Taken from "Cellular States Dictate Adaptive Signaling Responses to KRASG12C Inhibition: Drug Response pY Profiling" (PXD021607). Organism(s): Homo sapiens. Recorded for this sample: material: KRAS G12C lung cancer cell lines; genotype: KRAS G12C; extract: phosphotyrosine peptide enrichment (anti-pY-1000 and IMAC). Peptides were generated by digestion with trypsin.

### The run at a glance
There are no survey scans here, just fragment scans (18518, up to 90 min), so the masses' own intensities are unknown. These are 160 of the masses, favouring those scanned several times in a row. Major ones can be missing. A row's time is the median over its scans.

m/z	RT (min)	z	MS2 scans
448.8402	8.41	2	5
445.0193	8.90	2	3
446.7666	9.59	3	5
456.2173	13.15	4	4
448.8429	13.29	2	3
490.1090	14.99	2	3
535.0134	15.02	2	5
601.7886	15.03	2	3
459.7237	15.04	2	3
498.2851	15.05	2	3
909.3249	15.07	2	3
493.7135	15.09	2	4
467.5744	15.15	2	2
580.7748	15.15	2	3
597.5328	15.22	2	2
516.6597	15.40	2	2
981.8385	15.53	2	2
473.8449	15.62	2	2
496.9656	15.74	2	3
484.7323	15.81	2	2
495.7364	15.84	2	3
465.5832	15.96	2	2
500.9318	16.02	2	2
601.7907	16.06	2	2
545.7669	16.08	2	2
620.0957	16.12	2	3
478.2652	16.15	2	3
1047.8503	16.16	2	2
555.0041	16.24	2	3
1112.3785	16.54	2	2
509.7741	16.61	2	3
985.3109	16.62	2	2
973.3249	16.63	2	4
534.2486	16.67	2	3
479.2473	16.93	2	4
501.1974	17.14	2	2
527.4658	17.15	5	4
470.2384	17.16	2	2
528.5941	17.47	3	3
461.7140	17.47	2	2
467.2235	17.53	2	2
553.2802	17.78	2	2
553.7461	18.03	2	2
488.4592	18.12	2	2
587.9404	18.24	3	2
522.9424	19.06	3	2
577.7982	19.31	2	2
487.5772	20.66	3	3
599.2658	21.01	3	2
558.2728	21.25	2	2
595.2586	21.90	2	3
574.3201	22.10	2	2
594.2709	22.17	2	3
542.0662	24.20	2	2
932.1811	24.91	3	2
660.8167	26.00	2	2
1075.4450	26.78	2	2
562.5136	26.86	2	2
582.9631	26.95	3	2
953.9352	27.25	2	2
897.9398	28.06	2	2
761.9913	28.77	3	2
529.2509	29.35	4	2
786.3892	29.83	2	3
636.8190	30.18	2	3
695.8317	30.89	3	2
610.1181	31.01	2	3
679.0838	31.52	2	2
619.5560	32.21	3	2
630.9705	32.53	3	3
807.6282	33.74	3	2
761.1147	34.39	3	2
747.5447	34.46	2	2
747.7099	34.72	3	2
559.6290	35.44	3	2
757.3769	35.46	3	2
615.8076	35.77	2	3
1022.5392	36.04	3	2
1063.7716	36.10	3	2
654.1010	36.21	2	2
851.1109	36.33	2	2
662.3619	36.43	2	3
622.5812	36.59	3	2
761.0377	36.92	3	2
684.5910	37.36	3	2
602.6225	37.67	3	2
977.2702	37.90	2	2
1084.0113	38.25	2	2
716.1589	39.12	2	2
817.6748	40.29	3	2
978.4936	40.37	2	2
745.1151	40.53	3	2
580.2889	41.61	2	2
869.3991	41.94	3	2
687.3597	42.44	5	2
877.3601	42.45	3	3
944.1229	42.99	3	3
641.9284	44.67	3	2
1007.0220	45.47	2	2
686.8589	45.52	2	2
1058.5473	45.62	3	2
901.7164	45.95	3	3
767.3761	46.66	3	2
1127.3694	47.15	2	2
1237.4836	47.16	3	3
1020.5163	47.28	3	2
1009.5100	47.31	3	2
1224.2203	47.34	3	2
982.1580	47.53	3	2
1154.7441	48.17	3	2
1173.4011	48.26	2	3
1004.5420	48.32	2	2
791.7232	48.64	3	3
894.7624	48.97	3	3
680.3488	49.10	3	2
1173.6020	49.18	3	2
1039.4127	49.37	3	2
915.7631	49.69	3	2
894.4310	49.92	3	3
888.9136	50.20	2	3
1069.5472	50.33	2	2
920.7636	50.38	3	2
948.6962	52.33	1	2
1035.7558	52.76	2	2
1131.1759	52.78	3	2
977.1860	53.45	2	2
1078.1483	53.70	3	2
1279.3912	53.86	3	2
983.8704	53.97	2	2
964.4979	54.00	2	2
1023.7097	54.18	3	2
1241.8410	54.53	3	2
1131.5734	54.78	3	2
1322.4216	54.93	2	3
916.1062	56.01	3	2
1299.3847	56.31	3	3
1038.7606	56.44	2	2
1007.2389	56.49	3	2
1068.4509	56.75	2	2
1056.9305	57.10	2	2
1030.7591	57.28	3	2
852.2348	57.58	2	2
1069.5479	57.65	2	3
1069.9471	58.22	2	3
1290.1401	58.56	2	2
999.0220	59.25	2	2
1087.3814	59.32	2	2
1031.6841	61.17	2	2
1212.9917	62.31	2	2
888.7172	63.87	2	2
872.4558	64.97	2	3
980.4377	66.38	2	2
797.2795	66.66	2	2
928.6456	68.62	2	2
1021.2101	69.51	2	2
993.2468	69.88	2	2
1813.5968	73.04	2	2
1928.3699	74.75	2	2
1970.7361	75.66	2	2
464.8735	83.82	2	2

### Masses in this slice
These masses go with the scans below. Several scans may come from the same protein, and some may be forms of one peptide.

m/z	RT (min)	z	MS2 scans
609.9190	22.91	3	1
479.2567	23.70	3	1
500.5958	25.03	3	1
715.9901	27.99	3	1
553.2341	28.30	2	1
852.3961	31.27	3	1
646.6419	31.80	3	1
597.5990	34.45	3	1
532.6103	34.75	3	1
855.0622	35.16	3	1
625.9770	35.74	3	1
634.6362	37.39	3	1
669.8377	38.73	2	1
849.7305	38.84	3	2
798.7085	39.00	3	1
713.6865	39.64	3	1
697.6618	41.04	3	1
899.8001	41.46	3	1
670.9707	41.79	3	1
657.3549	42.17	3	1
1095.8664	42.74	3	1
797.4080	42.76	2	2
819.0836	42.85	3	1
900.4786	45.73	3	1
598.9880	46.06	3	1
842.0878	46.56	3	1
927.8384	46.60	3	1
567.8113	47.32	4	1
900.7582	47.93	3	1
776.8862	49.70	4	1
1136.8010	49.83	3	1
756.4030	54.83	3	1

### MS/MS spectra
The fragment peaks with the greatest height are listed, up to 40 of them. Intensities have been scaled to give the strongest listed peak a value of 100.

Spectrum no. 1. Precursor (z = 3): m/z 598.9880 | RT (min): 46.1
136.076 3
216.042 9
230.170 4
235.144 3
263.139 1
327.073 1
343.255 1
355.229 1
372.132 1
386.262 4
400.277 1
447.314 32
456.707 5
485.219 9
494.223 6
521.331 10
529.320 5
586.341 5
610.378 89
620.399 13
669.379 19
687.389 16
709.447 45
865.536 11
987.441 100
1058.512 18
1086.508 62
Assignments:
- 136.076: imm. Y
- 216.042: imm. Y(ph)
- 230.170: whole tag
- 235.144: VY-CO internal
- 263.139: VY internal
- 343.255: b1
- 355.229: y4++
- 400.277: b2
- 447.314: y2
- 521.331: YK[TMT6plex] internal
- 529.320: b3
- 586.341: b4
- 610.378: y3
- 620.399: VYK[TMT6plex] internal
- 669.379: b5-H2O
- 687.389: b5
- 709.447: y4
- 865.536: y6
- 987.441: b7
- 1058.512: a8
- 1086.508: b8
Plausible peptides:
1) [TMT6plex]-IGEGTY[Phospho]GVVYK[TMT6plex]A, 0.98

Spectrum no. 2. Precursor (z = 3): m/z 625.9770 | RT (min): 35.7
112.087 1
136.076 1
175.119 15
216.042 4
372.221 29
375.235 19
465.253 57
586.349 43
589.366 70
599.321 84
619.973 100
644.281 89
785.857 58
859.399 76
Assignments:
- 112.087: imm. R-NH3
- 136.076: imm. Y
- 175.119: y1
- 216.042: imm. Y(ph)
- 372.221: b6++
- 375.235: y3
- 465.253: b8++
- 589.366: y5
- 619.973: p-H2O+++
- 644.281: b10++
- 785.857: b13-H2O++
Plausible peptides:
1) [TMT6plex]-GGVGSRADY[Phospho]DTLSLR, 0.90

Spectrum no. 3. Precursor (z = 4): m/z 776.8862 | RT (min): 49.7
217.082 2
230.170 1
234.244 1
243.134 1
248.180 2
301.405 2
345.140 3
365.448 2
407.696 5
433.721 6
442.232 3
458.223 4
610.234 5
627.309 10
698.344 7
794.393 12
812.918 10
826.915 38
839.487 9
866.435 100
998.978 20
Assignments:
- 217.082: SE internal
- 230.170: whole tag
- 243.134: LE internal
- 345.140: SEQ internal
- 433.721: y8++
- 458.223: SEQL internal
- 627.309: y5
- 698.344: y6
- 826.915: b13++
- 839.487: b7
- 866.435: y8
- 998.978: b16++
Plausible peptides:
1) [TMT6plex]-LGPGGLDDRY[Phospho]SLVSEQLEPAATSTYR, 0.55

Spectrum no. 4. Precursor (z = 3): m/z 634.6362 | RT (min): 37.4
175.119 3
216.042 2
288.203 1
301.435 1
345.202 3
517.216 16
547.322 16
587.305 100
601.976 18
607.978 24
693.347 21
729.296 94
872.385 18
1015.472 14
Assignments:
- 175.119: y1
- 216.042: imm. Y(ph)
- 345.202: b1
- 517.216: y3
- 587.305: b5++
- 601.976: p-H3PO4+++
- 693.347: b7++
- 729.296: y5
Plausible peptides:
1) [TMT6plex]-DIY[Phospho]K[TMT6plex]DPDY[Phospho]VR, 0.90

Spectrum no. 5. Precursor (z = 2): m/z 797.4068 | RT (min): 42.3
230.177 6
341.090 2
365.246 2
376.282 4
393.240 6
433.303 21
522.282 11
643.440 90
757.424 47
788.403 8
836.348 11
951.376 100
Assignments:
- 365.246: a1
- 376.282: y1
- 393.240: b1
- 433.303: y2
- 522.282: b2
- 643.440: y4
- 788.403: p-H2O++
- 836.348: b4
- 951.376: b5
Plausible peptides:
1) [TMT6plex]-YEAY[Phospho]DPIGK[TMT6plex], 0.99

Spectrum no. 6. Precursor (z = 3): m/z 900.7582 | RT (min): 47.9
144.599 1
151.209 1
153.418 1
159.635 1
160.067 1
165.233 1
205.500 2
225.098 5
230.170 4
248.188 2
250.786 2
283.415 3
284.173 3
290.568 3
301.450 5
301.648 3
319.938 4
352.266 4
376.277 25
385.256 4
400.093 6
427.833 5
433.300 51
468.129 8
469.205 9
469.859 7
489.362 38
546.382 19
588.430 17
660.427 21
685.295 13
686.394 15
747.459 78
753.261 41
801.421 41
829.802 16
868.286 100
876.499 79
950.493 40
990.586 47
Assignments: none
Plausible peptides: no confident match

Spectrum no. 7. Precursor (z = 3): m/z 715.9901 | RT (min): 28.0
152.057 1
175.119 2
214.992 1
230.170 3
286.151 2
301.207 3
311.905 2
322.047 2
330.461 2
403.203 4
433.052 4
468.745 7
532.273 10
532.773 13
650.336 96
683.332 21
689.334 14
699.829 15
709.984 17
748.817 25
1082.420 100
Assignments:
- 175.119: y1
- 230.170: whole tag
- 286.151: ER internal
- 301.207: b1
- 403.203: y4
- 532.273: b7++
- 532.773: b7++ isotope
- 650.336: b4
- 709.984: p-NH3+++
- 1082.420: y9
Plausible peptides:
1) [TMT6plex]-ASFDERQPY[Phospho]AHMNGGR isolated at M+1, 0.50

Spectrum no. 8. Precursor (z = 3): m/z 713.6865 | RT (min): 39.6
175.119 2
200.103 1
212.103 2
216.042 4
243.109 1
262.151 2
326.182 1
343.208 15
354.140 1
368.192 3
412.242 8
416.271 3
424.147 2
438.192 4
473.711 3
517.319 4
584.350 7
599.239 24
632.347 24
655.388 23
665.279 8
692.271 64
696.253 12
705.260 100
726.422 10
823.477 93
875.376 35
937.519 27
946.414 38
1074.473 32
Assignments:
- 175.119: y1
- 200.103: AQ internal
- 212.103: NP internal
- 216.042: imm. Y(ph)
- 243.109: QN internal
- 326.182: y3-NH3
- 343.208: y3
- 368.192: PAAQ internal
- 412.242: y8++
- 416.271: b2
- 517.319: b3
- 584.350: y5
- 632.347: b4
- 655.388: y6
- 726.422: y7
- 823.477: y8
- 875.376: b5
- 937.519: y9
- 946.414: b6
- 1074.473: b7
Plausible peptides:
1) [TMT6plex]-SVTDY[Phospho]AQQNPAAQIPAR, 0.99

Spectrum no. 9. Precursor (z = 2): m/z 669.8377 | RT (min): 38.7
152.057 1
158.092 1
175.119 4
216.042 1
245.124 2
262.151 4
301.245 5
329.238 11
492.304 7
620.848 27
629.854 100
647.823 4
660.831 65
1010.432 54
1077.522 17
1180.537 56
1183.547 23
Assignments:
- 158.092: y1-NH3
- 175.119: y1
- 216.042: imm. Y(ph)
- 245.124: y2-NH3
- 262.151: y2
- 301.245: a1
- 329.238: b1
- 492.304: b2
- 620.848: p-H3PO4++
- 660.831: p-H2O++
- 1010.432: y7
- 1077.522: b6
Plausible peptides:
1) [TMT6plex]-VYTY[Phospho]IQSR, 0.95

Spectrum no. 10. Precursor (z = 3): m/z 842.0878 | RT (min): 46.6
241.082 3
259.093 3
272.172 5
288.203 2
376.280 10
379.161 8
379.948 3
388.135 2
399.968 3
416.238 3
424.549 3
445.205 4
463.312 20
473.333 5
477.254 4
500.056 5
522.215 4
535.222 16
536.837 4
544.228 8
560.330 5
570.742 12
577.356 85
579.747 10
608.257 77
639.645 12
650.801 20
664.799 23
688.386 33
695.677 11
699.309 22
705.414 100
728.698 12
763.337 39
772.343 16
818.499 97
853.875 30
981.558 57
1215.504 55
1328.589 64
Assignments:
- 376.280: y1
- 379.161: b3++
- 463.312: y2
- 535.222: b6-H2O++
- 544.228: b6++
- 560.330: y3-NH3
- 570.742: b7-H2O++
- 577.356: y3
- 579.747: b7++
- 608.257: b8++
- 664.799: b9++
- 688.386: y4-NH3
- 699.309: b10-H2O++
- 705.414: y4
- 763.337: b11-H2O++
- 772.343: b11++
- 818.499: y5
- 853.875: b12++
- 981.558: y6
- 1215.504: b8
- 1328.589: b9
Plausible peptides:
1) [TMT6plex]-FHY[Phospho]DNTAGISQYLQNSK[TMT6plex], 0.90

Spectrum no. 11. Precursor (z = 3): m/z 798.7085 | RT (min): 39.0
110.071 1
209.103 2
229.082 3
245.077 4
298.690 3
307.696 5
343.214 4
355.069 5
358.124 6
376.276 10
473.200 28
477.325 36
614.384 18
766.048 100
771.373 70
Assignments:
- 110.071: imm. H
- 209.103: AH internal
- 229.082: b2
- 245.077: DE internal
- 298.690: y3-H2O++
- 307.696: y3++
- 343.214: y4++
- 358.124: b3
- 376.276: y1
- 477.325: y2
- 614.384: y3
- 766.048: p-H3PO4+++
Plausible peptides:
1) [Acetyl]-ADELS[Phospho]EK[TMT6plex]QVY[Phospho]DAHTK[TMT6plex], 0.90

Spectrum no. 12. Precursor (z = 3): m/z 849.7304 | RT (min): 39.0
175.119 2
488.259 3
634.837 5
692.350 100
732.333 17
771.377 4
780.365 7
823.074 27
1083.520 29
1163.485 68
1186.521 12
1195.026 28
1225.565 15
Assignments:
- 175.119: y1
- 488.259: b2
- 634.837: b6++
- 692.350: b7++
- 780.365: b4
- 1163.485: y9
- 1186.521: b15++
Plausible peptides:
1) [TMT6plex]-EEYEMK[TMT6plex]DPTNGY[Phospho]YNVR isolated at M+1, 0.45
2) [TMT6plex]-EEYEMK[TMT6plex]DPTNGYY[Phospho]NVR isolated at M+1, 0.45
The fragments leave the site open.

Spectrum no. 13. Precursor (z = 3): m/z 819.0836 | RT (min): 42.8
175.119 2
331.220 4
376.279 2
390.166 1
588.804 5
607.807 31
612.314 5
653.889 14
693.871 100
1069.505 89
Assignments:
- 175.119: y1
- 331.220: b1
- 390.166: PYE internal
- 588.804: y8++
- 693.871: y10++
- 1069.505: b7
Plausible peptides:
1) [TMT6plex]-TPYEAYDPIGK[TMT6plex]Y[Phospho]ATATR, 0.85

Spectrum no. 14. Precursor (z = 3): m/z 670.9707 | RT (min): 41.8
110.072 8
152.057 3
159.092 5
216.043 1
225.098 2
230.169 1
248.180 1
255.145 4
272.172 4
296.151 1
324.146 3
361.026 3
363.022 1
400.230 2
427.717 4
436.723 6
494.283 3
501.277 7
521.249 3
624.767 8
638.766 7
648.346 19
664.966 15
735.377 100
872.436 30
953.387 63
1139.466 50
Assignments:
- 110.072: imm. H
- 159.092: imm. W
- 216.043: imm. Y(ph)
- 225.098: HS internal
- 230.169: whole tag
- 255.145: y2-NH3
- 272.172: y2
- 296.151: WH-CO internal
- 324.146: WH internal
- 400.230: y3
- 427.717: y7-H2O++
- 436.723: y7++
- 494.283: b2
- 501.277: y4
- 521.249: y8-NH3++
- 638.766: b7++
- 648.346: y5
- 664.966: p-H2O+++
- 735.377: y6
- 872.436: y7
- 953.387: b5
- 1139.466: b6
Plausible peptides:
1) [TMT6plex]-YTY[Phospho]SEWHSFTQPR, 0.90
2) [TMT6plex]-Y[Phospho]TYSEWHSFTQPR, 0.10
The fragments leave the site open.

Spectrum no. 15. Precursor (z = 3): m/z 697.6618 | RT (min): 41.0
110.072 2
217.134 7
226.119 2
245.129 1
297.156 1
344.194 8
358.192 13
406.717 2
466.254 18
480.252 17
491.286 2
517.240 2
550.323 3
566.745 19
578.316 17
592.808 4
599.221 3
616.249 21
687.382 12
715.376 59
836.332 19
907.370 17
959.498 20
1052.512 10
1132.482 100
Assignments:
- 110.072: imm. H
- 217.134: PF-CO internal
- 226.119: PGA internal
- 245.129: PF internal
- 297.156: PGAA internal
- 358.192: b4++
- 406.717: b5++
- 480.252: b6++
- 491.286: b2
- 517.240: PGAAGY internal
- 550.323: a3
- 566.745: y10++
- 578.316: b3
- 592.808: b9++
- 599.221: y4-NH3
- 616.249: y4
- 687.382: a4
- 715.376: b4
- 836.332: y6
- 907.370: y7
- 959.498: b6
- 1132.482: y10
Plausible peptides:
1) [TMT6plex]-FNSHPFPGAAGYPTY[Phospho]R, 0.99

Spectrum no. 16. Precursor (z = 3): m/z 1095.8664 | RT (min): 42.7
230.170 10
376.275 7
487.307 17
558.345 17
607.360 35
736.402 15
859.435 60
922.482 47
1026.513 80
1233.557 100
Assignments:
- 230.170: whole tag
- 376.275: y1
- 487.307: b3
- 558.345: b4
- 607.360: y4
- 736.402: y5
- 859.435: b7
- 922.482: y6
- 1026.513: y14++
- 1233.557: b10
Plausible peptides:
1) [TMT6plex]-TGVAGEDMQDNSGTY[Phospho]GK[TMT6plex]IWEGSSK[TMT6plex] isolated at M+1, 0.40
2) [TMT6plex]-TGVAGEDMQDNS[Phospho]GTYGK[TMT6plex]IWEGSSK[TMT6plex] isolated at M+1, 0.30
3) [TMT6plex]-TGVAGEDMQDNSGT[Phospho]YGK[TMT6plex]IWEGSSK[TMT6plex] isolated at M+1, 0.15
The fragments leave the site open.

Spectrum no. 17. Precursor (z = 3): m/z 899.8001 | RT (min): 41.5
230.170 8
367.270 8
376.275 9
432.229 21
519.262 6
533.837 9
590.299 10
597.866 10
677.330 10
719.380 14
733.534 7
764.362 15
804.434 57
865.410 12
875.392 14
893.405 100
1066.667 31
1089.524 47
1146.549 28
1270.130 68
Assignments:
- 230.170: whole tag
- 367.270: y2++
- 376.275: y1
- 432.229: b2
- 519.262: b3
- 533.837: y5++
- 590.299: b4
- 597.866: y6++
- 677.330: b5
- 719.380: y7++
- 733.534: y2
- 764.362: b6
- 804.434: y9++
- 865.410: a7
- 875.392: b7-H2O
- 893.405: b7
- 1066.667: y5
- 1089.524: b9
- 1146.549: b10
Plausible peptides:
1) [TMT6plex]-SDSASSEPVGIY[Phospho]QGFEK[TMT6plex]K[TMT6plex] isolated at M+1, 0.99

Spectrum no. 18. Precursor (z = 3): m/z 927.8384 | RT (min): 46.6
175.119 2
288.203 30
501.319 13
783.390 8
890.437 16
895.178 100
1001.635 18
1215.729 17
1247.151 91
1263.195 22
Assignments:
- 175.119: y1
- 288.203: y2
- 501.319: y6++
- 783.390: b9++
- 890.437: b11++
- 1001.635: y6
- 1215.729: y8
- 1247.151: b15++
Plausible peptides:
1) [TMT6plex]-AIY[Phospho]SSFK[TMT6plex]DDVDLK[TMT6plex]QDLR isolated at M+1, 0.90

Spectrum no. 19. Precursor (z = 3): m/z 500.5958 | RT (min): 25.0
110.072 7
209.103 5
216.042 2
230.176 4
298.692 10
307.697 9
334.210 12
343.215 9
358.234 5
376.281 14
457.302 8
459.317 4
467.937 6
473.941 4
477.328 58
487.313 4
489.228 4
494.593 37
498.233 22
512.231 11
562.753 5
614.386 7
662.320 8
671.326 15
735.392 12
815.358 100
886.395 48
Against scan 11, the neutral mass is about 894.34 Da lighter. Recurring here: scan 11's y1, y2, y3, y3++ and y4++.
Assignments:
- 110.072: imm. H
- 209.103: AH internal
- 216.042: imm. Y(ph)
- 298.692: y3-H2O++
- 307.697: y3++
- 334.210: y4-H2O++
- 343.215: y4++
- 358.234: b1
- 376.281: y1
- 457.302: b2
- 459.317: y2-H2O
- 467.937: p-H3PO4+++
- 477.328: y2
- 494.593: p-H2O+++
- 512.231: b6++
- 562.753: b7++
- 614.386: y3
- 815.358: b4
- 886.395: b5
Plausible peptides:
1) [TMT6plex]-QVY[Phospho]DAHTK[TMT6plex], 0.98

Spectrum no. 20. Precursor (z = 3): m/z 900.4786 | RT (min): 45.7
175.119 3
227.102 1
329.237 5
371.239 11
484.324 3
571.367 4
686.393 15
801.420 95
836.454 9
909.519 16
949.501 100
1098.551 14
Assignments:
- 175.119: y1
- 227.102: PE internal
- 329.237: b1
- 371.239: y3
- 484.324: y4
- 571.367: b3
- 686.393: b4
- 801.420: b5
- 836.454: y13++
- 949.501: y15++
- 1098.551: b8
Plausible peptides:
1) [TMT6plex]-VIEDDPEAVY[Phospho]TTTGGK[TMT6plex]IPVR isolated at M+1, 0.70
2) [TMT6plex]-VIEDDPEAVYT[Phospho]TTGGK[TMT6plex]IPVR isolated at M+1, 0.05
3) [TMT6plex]-VIEDDPEAVYTT[Phospho]TGGK[TMT6plex]IPVR isolated at M+1, 0.05
4) [TMT6plex]-VIEDDPEAVYTTT[Phospho]GGK[TMT6plex]IPVR isolated at M+1, 0.05
The fragments leave the site open.

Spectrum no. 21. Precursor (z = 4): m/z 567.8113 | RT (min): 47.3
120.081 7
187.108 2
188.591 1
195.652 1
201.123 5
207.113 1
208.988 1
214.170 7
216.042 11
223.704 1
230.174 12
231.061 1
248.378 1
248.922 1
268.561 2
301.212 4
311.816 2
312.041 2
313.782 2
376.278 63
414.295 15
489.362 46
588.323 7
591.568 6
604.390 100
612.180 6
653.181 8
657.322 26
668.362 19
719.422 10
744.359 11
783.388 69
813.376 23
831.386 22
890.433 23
Assignments:
- 120.081: imm. F
- 216.042: imm. Y(ph)
- 230.174: whole tag
- 231.061: DD internal
- 301.212: b1
- 376.278: y1
- 414.295: b2
- 489.362: y2
- 588.323: K[TMT6plex]DD internal
- 604.390: y3
- 657.322: b3
- 668.362: b7++
- 719.422: y8++
- 744.359: b4
- 783.388: b9++
- 813.376: b5-H2O
- 831.386: b5
- 890.433: b11++
Plausible peptides:
1) [TMT6plex]-AIY[Phospho]SSFK[TMT6plex]DDVDLK[TMT6plex], 0.99

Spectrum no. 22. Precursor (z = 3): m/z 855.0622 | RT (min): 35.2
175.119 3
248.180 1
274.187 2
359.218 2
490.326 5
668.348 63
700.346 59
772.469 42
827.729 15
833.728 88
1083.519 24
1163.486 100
Assignments:
- 175.119: y1
- 274.187: y2
- 700.346: b7++
- 1163.486: y9
Plausible peptides:
1) [TMT6plex]-EEYEM[Oxidation]K[TMT6plex]DPTNGY[Phospho]YNVR isolated at M+1, 0.25
2) [TMT6plex]-EEYEM[Oxidation]K[TMT6plex]DPTNGYY[Phospho]NVR isolated at M+1, 0.15
The fragments leave the site open.

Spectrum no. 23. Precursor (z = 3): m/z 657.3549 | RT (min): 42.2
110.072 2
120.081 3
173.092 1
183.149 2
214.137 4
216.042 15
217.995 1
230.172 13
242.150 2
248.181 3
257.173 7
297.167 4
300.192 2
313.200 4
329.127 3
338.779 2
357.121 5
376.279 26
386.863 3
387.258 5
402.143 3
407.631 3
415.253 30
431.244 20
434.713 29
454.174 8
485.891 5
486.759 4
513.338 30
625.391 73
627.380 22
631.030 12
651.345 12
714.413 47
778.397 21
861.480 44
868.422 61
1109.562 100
Assignments:
- 110.072: imm. H
- 120.081: imm. F
- 216.042: imm. Y(ph)
- 230.172: whole tag
- 242.150: IQ internal
- 257.173: y2++
- 329.127: IY[Phospho]-CO internal
- 357.121: IY[Phospho] internal
- 376.279: y1
- 387.258: a2
- 415.253: b2
- 431.244: y5++
- 454.174: PIY[Phospho] internal
- 486.759: y6-NH3++
- 513.338: y2
- 625.391: b4
- 627.380: y3
- 651.345: p-H2O+++
- 714.413: y4
- 778.397: y10++
- 861.480: y5
- 868.422: b5
- 1109.562: b7
Plausible peptides:
1) [TMT6plex]-GQPIY[Phospho]IQFSNHK[TMT6plex], 0.90

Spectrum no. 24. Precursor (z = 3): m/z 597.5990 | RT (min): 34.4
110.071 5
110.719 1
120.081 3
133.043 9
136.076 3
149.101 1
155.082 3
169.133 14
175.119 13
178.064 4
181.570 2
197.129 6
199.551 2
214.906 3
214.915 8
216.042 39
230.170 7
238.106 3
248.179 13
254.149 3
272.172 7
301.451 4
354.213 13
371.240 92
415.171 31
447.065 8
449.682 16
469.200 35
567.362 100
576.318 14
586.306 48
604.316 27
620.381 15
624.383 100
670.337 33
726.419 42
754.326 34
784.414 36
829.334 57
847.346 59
Assignments:
- 133.043: imm. C(cam)
- 136.076: imm. Y
- 155.082: GP internal
- 169.133: PV-CO internal
- 175.119: y1
- 197.129: PV internal
- 216.042: imm. Y(ph)
- 230.170: whole tag
- 254.149: GPV internal
- 354.213: y3-NH3
- 371.240: y3
- 567.362: y5
- 576.318: a4
- 586.306: b4-H2O
- 604.316: b4
- 624.383: y6
- 784.414: y7
- 829.334: b5-H2O
- 847.346: b5
Plausible peptides:
1) [TMT6plex]-SEGTY[Phospho]C[Carbamidomethyl]C[Carbamidomethyl]GPVPVR, 0.99

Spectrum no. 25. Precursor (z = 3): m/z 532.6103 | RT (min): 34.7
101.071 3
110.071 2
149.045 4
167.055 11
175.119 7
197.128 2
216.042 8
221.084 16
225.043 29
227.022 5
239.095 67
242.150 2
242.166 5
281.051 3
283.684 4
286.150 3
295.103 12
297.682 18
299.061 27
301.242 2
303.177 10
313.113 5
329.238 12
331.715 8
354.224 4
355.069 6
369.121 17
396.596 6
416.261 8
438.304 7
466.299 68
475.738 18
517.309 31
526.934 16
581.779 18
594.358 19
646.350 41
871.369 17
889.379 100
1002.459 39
Assignments:
- 101.071: imm. Q
- 110.071: imm. H
- 175.119: y1
- 216.042: imm. Y(ph)
- 242.150: QL internal
- 286.150: y2-NH3
- 297.682: b3++
- 301.242: a1
- 303.177: y2
- 329.238: b1
- 354.224: b4++
- 416.261: y3
- 438.304: a2
- 466.299: b2
- 475.738: b5++
- 517.309: y4
- 526.934: p-NH3+++
- 581.779: b7-H2O++
- 594.358: b3
- 646.350: y5
- 871.369: y6-H2O
- 889.379: y6
- 1002.459: y7
Plausible peptides:
1) [TMT6plex]-VHQLY[Phospho]ETIQR, 0.99

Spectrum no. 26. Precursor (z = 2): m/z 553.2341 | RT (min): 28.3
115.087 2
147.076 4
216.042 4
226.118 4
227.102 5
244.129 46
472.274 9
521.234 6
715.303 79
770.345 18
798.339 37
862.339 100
Assignments:
- 147.076: y1
- 216.042: imm. Y(ph)
- 226.118: y2-H2O
- 227.102: y2-NH3
- 244.129: y2
- 472.274: b3
- 521.234: p-CH4SO++
- 715.303: b4
- 798.339: b5-CH4SO
- 862.339: b5
Plausible peptides:
1) [TMT6plex]-QGGY[Phospho]M[Oxidation]PQ, 0.99

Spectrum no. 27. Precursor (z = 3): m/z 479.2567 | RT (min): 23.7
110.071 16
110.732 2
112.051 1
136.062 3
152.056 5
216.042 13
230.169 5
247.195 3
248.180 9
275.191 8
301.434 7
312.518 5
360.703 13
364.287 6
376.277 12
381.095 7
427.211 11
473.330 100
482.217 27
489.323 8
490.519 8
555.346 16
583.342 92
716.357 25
Assignments:
- 110.071: imm. H
- 216.042: imm. Y(ph)
- 230.169: whole tag
- 360.703: b5++
- 376.277: y1
- 381.095: HY[Phospho] internal
- 427.211: y4++
- 473.330: y2
- 482.217: b6++
- 555.346: a4
- 583.342: b4
- 716.357: y3
Plausible peptides:
1) [TMT6plex]-GAPQHY[Phospho]PK[TMT6plex], 0.95

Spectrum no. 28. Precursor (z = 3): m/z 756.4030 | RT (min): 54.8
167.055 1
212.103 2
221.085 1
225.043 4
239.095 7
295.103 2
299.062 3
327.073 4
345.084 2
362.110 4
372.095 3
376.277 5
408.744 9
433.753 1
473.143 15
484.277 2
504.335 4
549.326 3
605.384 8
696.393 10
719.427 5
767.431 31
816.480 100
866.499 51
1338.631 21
Assignments:
- 212.103: PN internal
- 327.073: TY[Phospho]-H2O internal
- 345.084: TY[Phospho] internal
- 372.095: Y[Phospho]Q internal
- 376.277: y1
- 408.744: y5++
- 473.143: TY[Phospho]Q internal
- 504.335: y2
- 549.326: b3
- 605.384: y3
- 696.393: b4
- 719.427: y4
- 767.431: b5
- 816.480: y5
- 866.499: b6
- 1338.631: b9
Plausible peptides:
1) [TMT6plex]-ATFFAVTY[Phospho]QIPNTQK[TMT6plex], 0.99

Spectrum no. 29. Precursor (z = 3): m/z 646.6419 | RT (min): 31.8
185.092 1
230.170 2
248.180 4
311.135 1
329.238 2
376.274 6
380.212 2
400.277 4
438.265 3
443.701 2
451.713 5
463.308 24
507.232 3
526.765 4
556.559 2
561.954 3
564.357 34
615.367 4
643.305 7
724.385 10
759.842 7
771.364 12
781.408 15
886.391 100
Assignments:
- 185.092: PS internal
- 230.170: whole tag
- 329.238: b1
- 376.274: y1
- 400.277: b2
- 463.308: y2
- 526.765: y8++
- 564.357: y3
- 643.305: b3
- 724.385: y4
- 771.364: b4
- 781.408: y5
- 886.391: b5
Plausible peptides:
1) [TMT6plex]-VAY[Phospho]QDPSSGC[Carbamidomethyl]TSK[TMT6plex], 0.99

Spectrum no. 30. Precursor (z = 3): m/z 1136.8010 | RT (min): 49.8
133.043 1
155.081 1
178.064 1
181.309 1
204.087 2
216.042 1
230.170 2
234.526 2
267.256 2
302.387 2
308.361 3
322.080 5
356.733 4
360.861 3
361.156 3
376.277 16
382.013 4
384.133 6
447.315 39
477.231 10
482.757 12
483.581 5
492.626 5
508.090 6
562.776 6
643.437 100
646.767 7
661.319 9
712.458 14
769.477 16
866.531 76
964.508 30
Assignments:
- 133.043: imm. C(cam)
- 155.081: PG internal
- 216.042: imm. Y(ph)
- 230.170: whole tag
- 322.080: PGS[Phospho] internal
- 356.733: y5-H3PO4++
- 361.156: C[Carbamidomethyl]SI internal
- 376.277: y1
- 447.315: y2
- 477.231: b2
- 482.757: y7++
- 562.776: y8++
- 643.437: y4
- 661.319: b4
- 712.458: y5-H3PO4
- 769.477: y6-H3PO4
- 866.531: y7-H3PO4
- 964.508: y7
Plausible peptides:
1) [TMT6plex]-C[Carbamidomethyl]SPSGDSEGGEY[Phospho]C[Carbamidomethyl]SILDC[Carbamidomethyl]C[Carbamidomethyl]PGS[Phospho]PVAK[TMT6plex] isolated at M+1, 0.60
2) [TMT6plex]-C[Carbamidomethyl]SPSGDSEGGEYC[Carbamidomethyl]S[Phospho]ILDC[Carbamidomethyl]C[Carbamidomethyl]PGS[Phospho]PVAK[TMT6plex] isolated at M+1, 0.15
3) [TMT6plex]-C[Carbamidomethyl]SPSGDS[Phospho]EGGEYC[Carbamidomethyl]SILDC[Carbamidomethyl]C[Carbamidomethyl]PGS[Phospho]PVAK[TMT6plex] isolated at M+1, 0.10
The fragments leave the site open.

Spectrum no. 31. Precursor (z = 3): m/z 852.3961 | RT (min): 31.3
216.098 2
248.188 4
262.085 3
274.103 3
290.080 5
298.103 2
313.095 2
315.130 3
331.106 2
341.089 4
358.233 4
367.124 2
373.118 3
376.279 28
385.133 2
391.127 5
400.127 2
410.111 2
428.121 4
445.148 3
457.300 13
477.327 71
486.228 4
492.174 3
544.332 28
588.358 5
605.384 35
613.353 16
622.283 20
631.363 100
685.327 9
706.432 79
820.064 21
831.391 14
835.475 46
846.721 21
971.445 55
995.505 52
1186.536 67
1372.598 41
Assignments:
- 216.098: SQ internal
- 262.085: TC[Carbamidomethyl] internal
- 274.103: GES internal
- 290.080: C[Carbamidomethyl]E internal
- 313.095: PY[Phospho]-CO internal
- 315.130: QGE internal
- 341.089: PY[Phospho] internal
- 358.233: b1
- 373.118: TC[Carbamidomethyl]E-H2O internal
- 376.279: y1
- 391.127: TC[Carbamidomethyl]E internal
- 410.111: SPY[Phospho]-H2O internal
- 428.121: SPY[Phospho] internal
- 457.300: b2
- 477.327: y2
- 492.174: TC[Carbamidomethyl]ET internal
- 544.332: b3
- 588.358: y3-NH3
- 605.384: y3
- 613.353: b4-H2O
- 631.363: b4
- 685.327: y10++
- 706.432: y4
- 835.475: y5
- 846.721: p-NH3+++
- 971.445: b6
- 995.505: y6
- 1186.536: b8
- 1372.598: b10
Plausible peptides:
1) [TMT6plex]-QVSSPY[Phospho]SQGESTC[Carbamidomethyl]ETQTK[TMT6plex], 0.99

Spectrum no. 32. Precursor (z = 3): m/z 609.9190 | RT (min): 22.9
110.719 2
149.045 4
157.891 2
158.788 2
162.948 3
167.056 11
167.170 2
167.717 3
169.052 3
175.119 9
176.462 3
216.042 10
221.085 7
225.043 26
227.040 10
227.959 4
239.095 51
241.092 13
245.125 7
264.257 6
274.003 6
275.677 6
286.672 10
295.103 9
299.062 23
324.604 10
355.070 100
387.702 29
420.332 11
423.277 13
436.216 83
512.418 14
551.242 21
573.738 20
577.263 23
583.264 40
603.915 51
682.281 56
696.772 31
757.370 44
Assignments:
- 175.119: y1
- 216.042: imm. Y(ph)
- 245.125: y2-NH3
- 286.672: b3++
- 387.702: b5++
- 436.216: y4
- 551.242: y5
- 573.738: b7++
- 577.263: p-H3PO4+++
- 603.915: p-H2O+++
- 682.281: y6
- 696.772: b9++
- 757.370: b5-NH3
Plausible peptides:
1) [TMT6plex]-ARDSDY[Phospho]EMDSSSR, 0.99

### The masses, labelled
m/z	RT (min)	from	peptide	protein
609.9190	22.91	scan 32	[TMT6plex]-ARDSDY[Phospho]EMDSSSR	SH2B3
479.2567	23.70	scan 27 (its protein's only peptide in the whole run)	[TMT6plex]-GAPQHY[Phospho]PK[TMT6plex]	EIF4G2 (rests on one peptide)
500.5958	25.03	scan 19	[TMT6plex]-QVY[Phospho]DAHTK[TMT6plex]	CAV1
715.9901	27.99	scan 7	[TMT6plex]-ASFDERQPY[Phospho]AHMNGGR isolated at M+1 (only a guess)	IGF1R, if the peptide is right
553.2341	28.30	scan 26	[TMT6plex]-QGGY[Phospho]M[Oxidation]PQ	IL6ST
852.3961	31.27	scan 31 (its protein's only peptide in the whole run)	[TMT6plex]-QVSSPY[Phospho]SQGESTC[Carbamidomethyl]ETQTK[TMT6plex]	JCAD (rests on one peptide)
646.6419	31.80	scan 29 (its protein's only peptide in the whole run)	[TMT6plex]-VAY[Phospho]QDPSSGC[Carbamidomethyl]TSK[TMT6plex]	RIN1 (rests on one peptide)
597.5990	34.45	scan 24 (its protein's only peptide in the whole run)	[TMT6plex]-SEGTY[Phospho]C[Carbamidomethyl]C[Carbamidomethyl]GPVPVR	TGM2 (rests on one peptide)
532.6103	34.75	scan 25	[TMT6plex]-VHQLY[Phospho]ETIQR	DCTN2
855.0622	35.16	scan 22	[TMT6plex]-EEYEM[Oxidation]K[TMT6plex]DPTNGY[Phospho]YNVR isolated at M+1 (only a guess)	KIRREL1, if the peptide is right
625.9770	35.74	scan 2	[TMT6plex]-GGVGSRADY[Phospho]DTLSLR	PKP3
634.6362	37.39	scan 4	[TMT6plex]-DIY[Phospho]K[TMT6plex]DPDY[Phospho]VR	KDR (or a close relative)
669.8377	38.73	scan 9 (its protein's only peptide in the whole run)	[TMT6plex]-VYTY[Phospho]IQSR	DYRK2 (or a close relative) (rests on one peptide)
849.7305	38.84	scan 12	[TMT6plex]-EEYEMK[TMT6plex]DPTNGY[Phospho]YNVR isolated at M+1 (site uncertain)	KIRREL1
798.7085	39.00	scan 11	[Acetyl]-ADELS[Phospho]EK[TMT6plex]QVY[Phospho]DAHTK[TMT6plex]	CAV1
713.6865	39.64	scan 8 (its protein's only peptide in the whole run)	[TMT6plex]-SVTDY[Phospho]AQQNPAAQIPAR	MYO6 (rests on one peptide)
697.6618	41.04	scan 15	[TMT6plex]-FNSHPFPGAAGYPTY[Phospho]R	KIRREL1
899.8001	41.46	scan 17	[TMT6plex]-SDSASSEPVGIY[Phospho]QGFEK[TMT6plex]K[TMT6plex] isolated at M+1	PRKCD
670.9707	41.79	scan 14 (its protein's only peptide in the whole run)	[TMT6plex]-YTY[Phospho]SEWHSFTQPR (site uncertain)	DSC2 (or a close relative) (rests on one peptide)
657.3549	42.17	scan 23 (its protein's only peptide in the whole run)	[TMT6plex]-GQPIY[Phospho]IQFSNHK[TMT6plex]	PTBP1 (rests on one peptide)
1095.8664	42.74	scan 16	[TMT6plex]-TGVAGEDMQDNSGTY[Phospho]GK[TMT6plex]IWEGSSK[TMT6plex] isolated at M+1 (site uncertain)	PRKCD
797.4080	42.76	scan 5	[TMT6plex]-YEAY[Phospho]DPIGK[TMT6plex]	KIRREL1
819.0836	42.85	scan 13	[TMT6plex]-TPYEAYDPIGK[TMT6plex]Y[Phospho]ATATR	KIRREL1
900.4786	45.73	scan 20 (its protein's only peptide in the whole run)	[TMT6plex]-VIEDDPEAVY[Phospho]TTTGGK[TMT6plex]IPVR isolated at M+1 (site uncertain)	EPHA7 (rests on one peptide)
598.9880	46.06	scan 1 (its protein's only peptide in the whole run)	[TMT6plex]-IGEGTY[Phospho]GVVYK[TMT6plex]A	CDK2 (or a close relative) (rests on one peptide)
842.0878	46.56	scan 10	[TMT6plex]-FHY[Phospho]DNTAGISQYLQNSK[TMT6plex]	KDR
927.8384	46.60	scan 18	[TMT6plex]-AIY[Phospho]SSFK[TMT6plex]DDVDLK[TMT6plex]QDLR isolated at M+1	KIRREL1
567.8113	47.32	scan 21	[TMT6plex]-AIY[Phospho]SSFK[TMT6plex]DDVDLK[TMT6plex]	KIRREL1
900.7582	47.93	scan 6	no label	-
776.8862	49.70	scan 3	[TMT6plex]-LGPGGLDDRY[Phospho]SLVSEQLEPAATSTYR (uncertain)	PKP3, if the peptide is right
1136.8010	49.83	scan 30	[TMT6plex]-C[Carbamidomethyl]SPSGDSEGGEY[Phospho]C[Carbamidomethyl]SILDC[Carbamidomethyl]C[Carbamidomethyl]PGS[Phospho]PVAK[TMT6plex] isolated at M+1 (site uncertain)	PRAG1
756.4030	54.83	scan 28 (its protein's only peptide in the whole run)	[TMT6plex]-ATFFAVTY[Phospho]QIPNTQK[TMT6plex]	KIAA1671 (rests on one peptide)

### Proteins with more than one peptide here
- Scans 4 and 10: 2 peptides of Vascular endothelial growth factor receptor 2 (KDR, P35968). These scans cover residues 1052-1061 and 1212-1228 of its 1356 residues. 1 of the peptides could also come from a close relative.
- Scans 5, 12, 13, 15, 18 and 21: 6 peptides of Kin of IRRE-like protein 1 (KIRREL1, Q96J84). These scans cover residues 570-586, 594-609, 690-705 and 719-735 of its 757 residues. Scan 22 may belong here too.
- Scans 11 and 19: 2 peptides of Caveolin-1 (CAV1, Q03135). These scans cover residues 33-47 of its 178 residues.
- Scans 16 and 17: 2 peptides of Protein kinase C delta type (PRKCD, Q05655). These scans cover residues 302-343 of its 676 residues.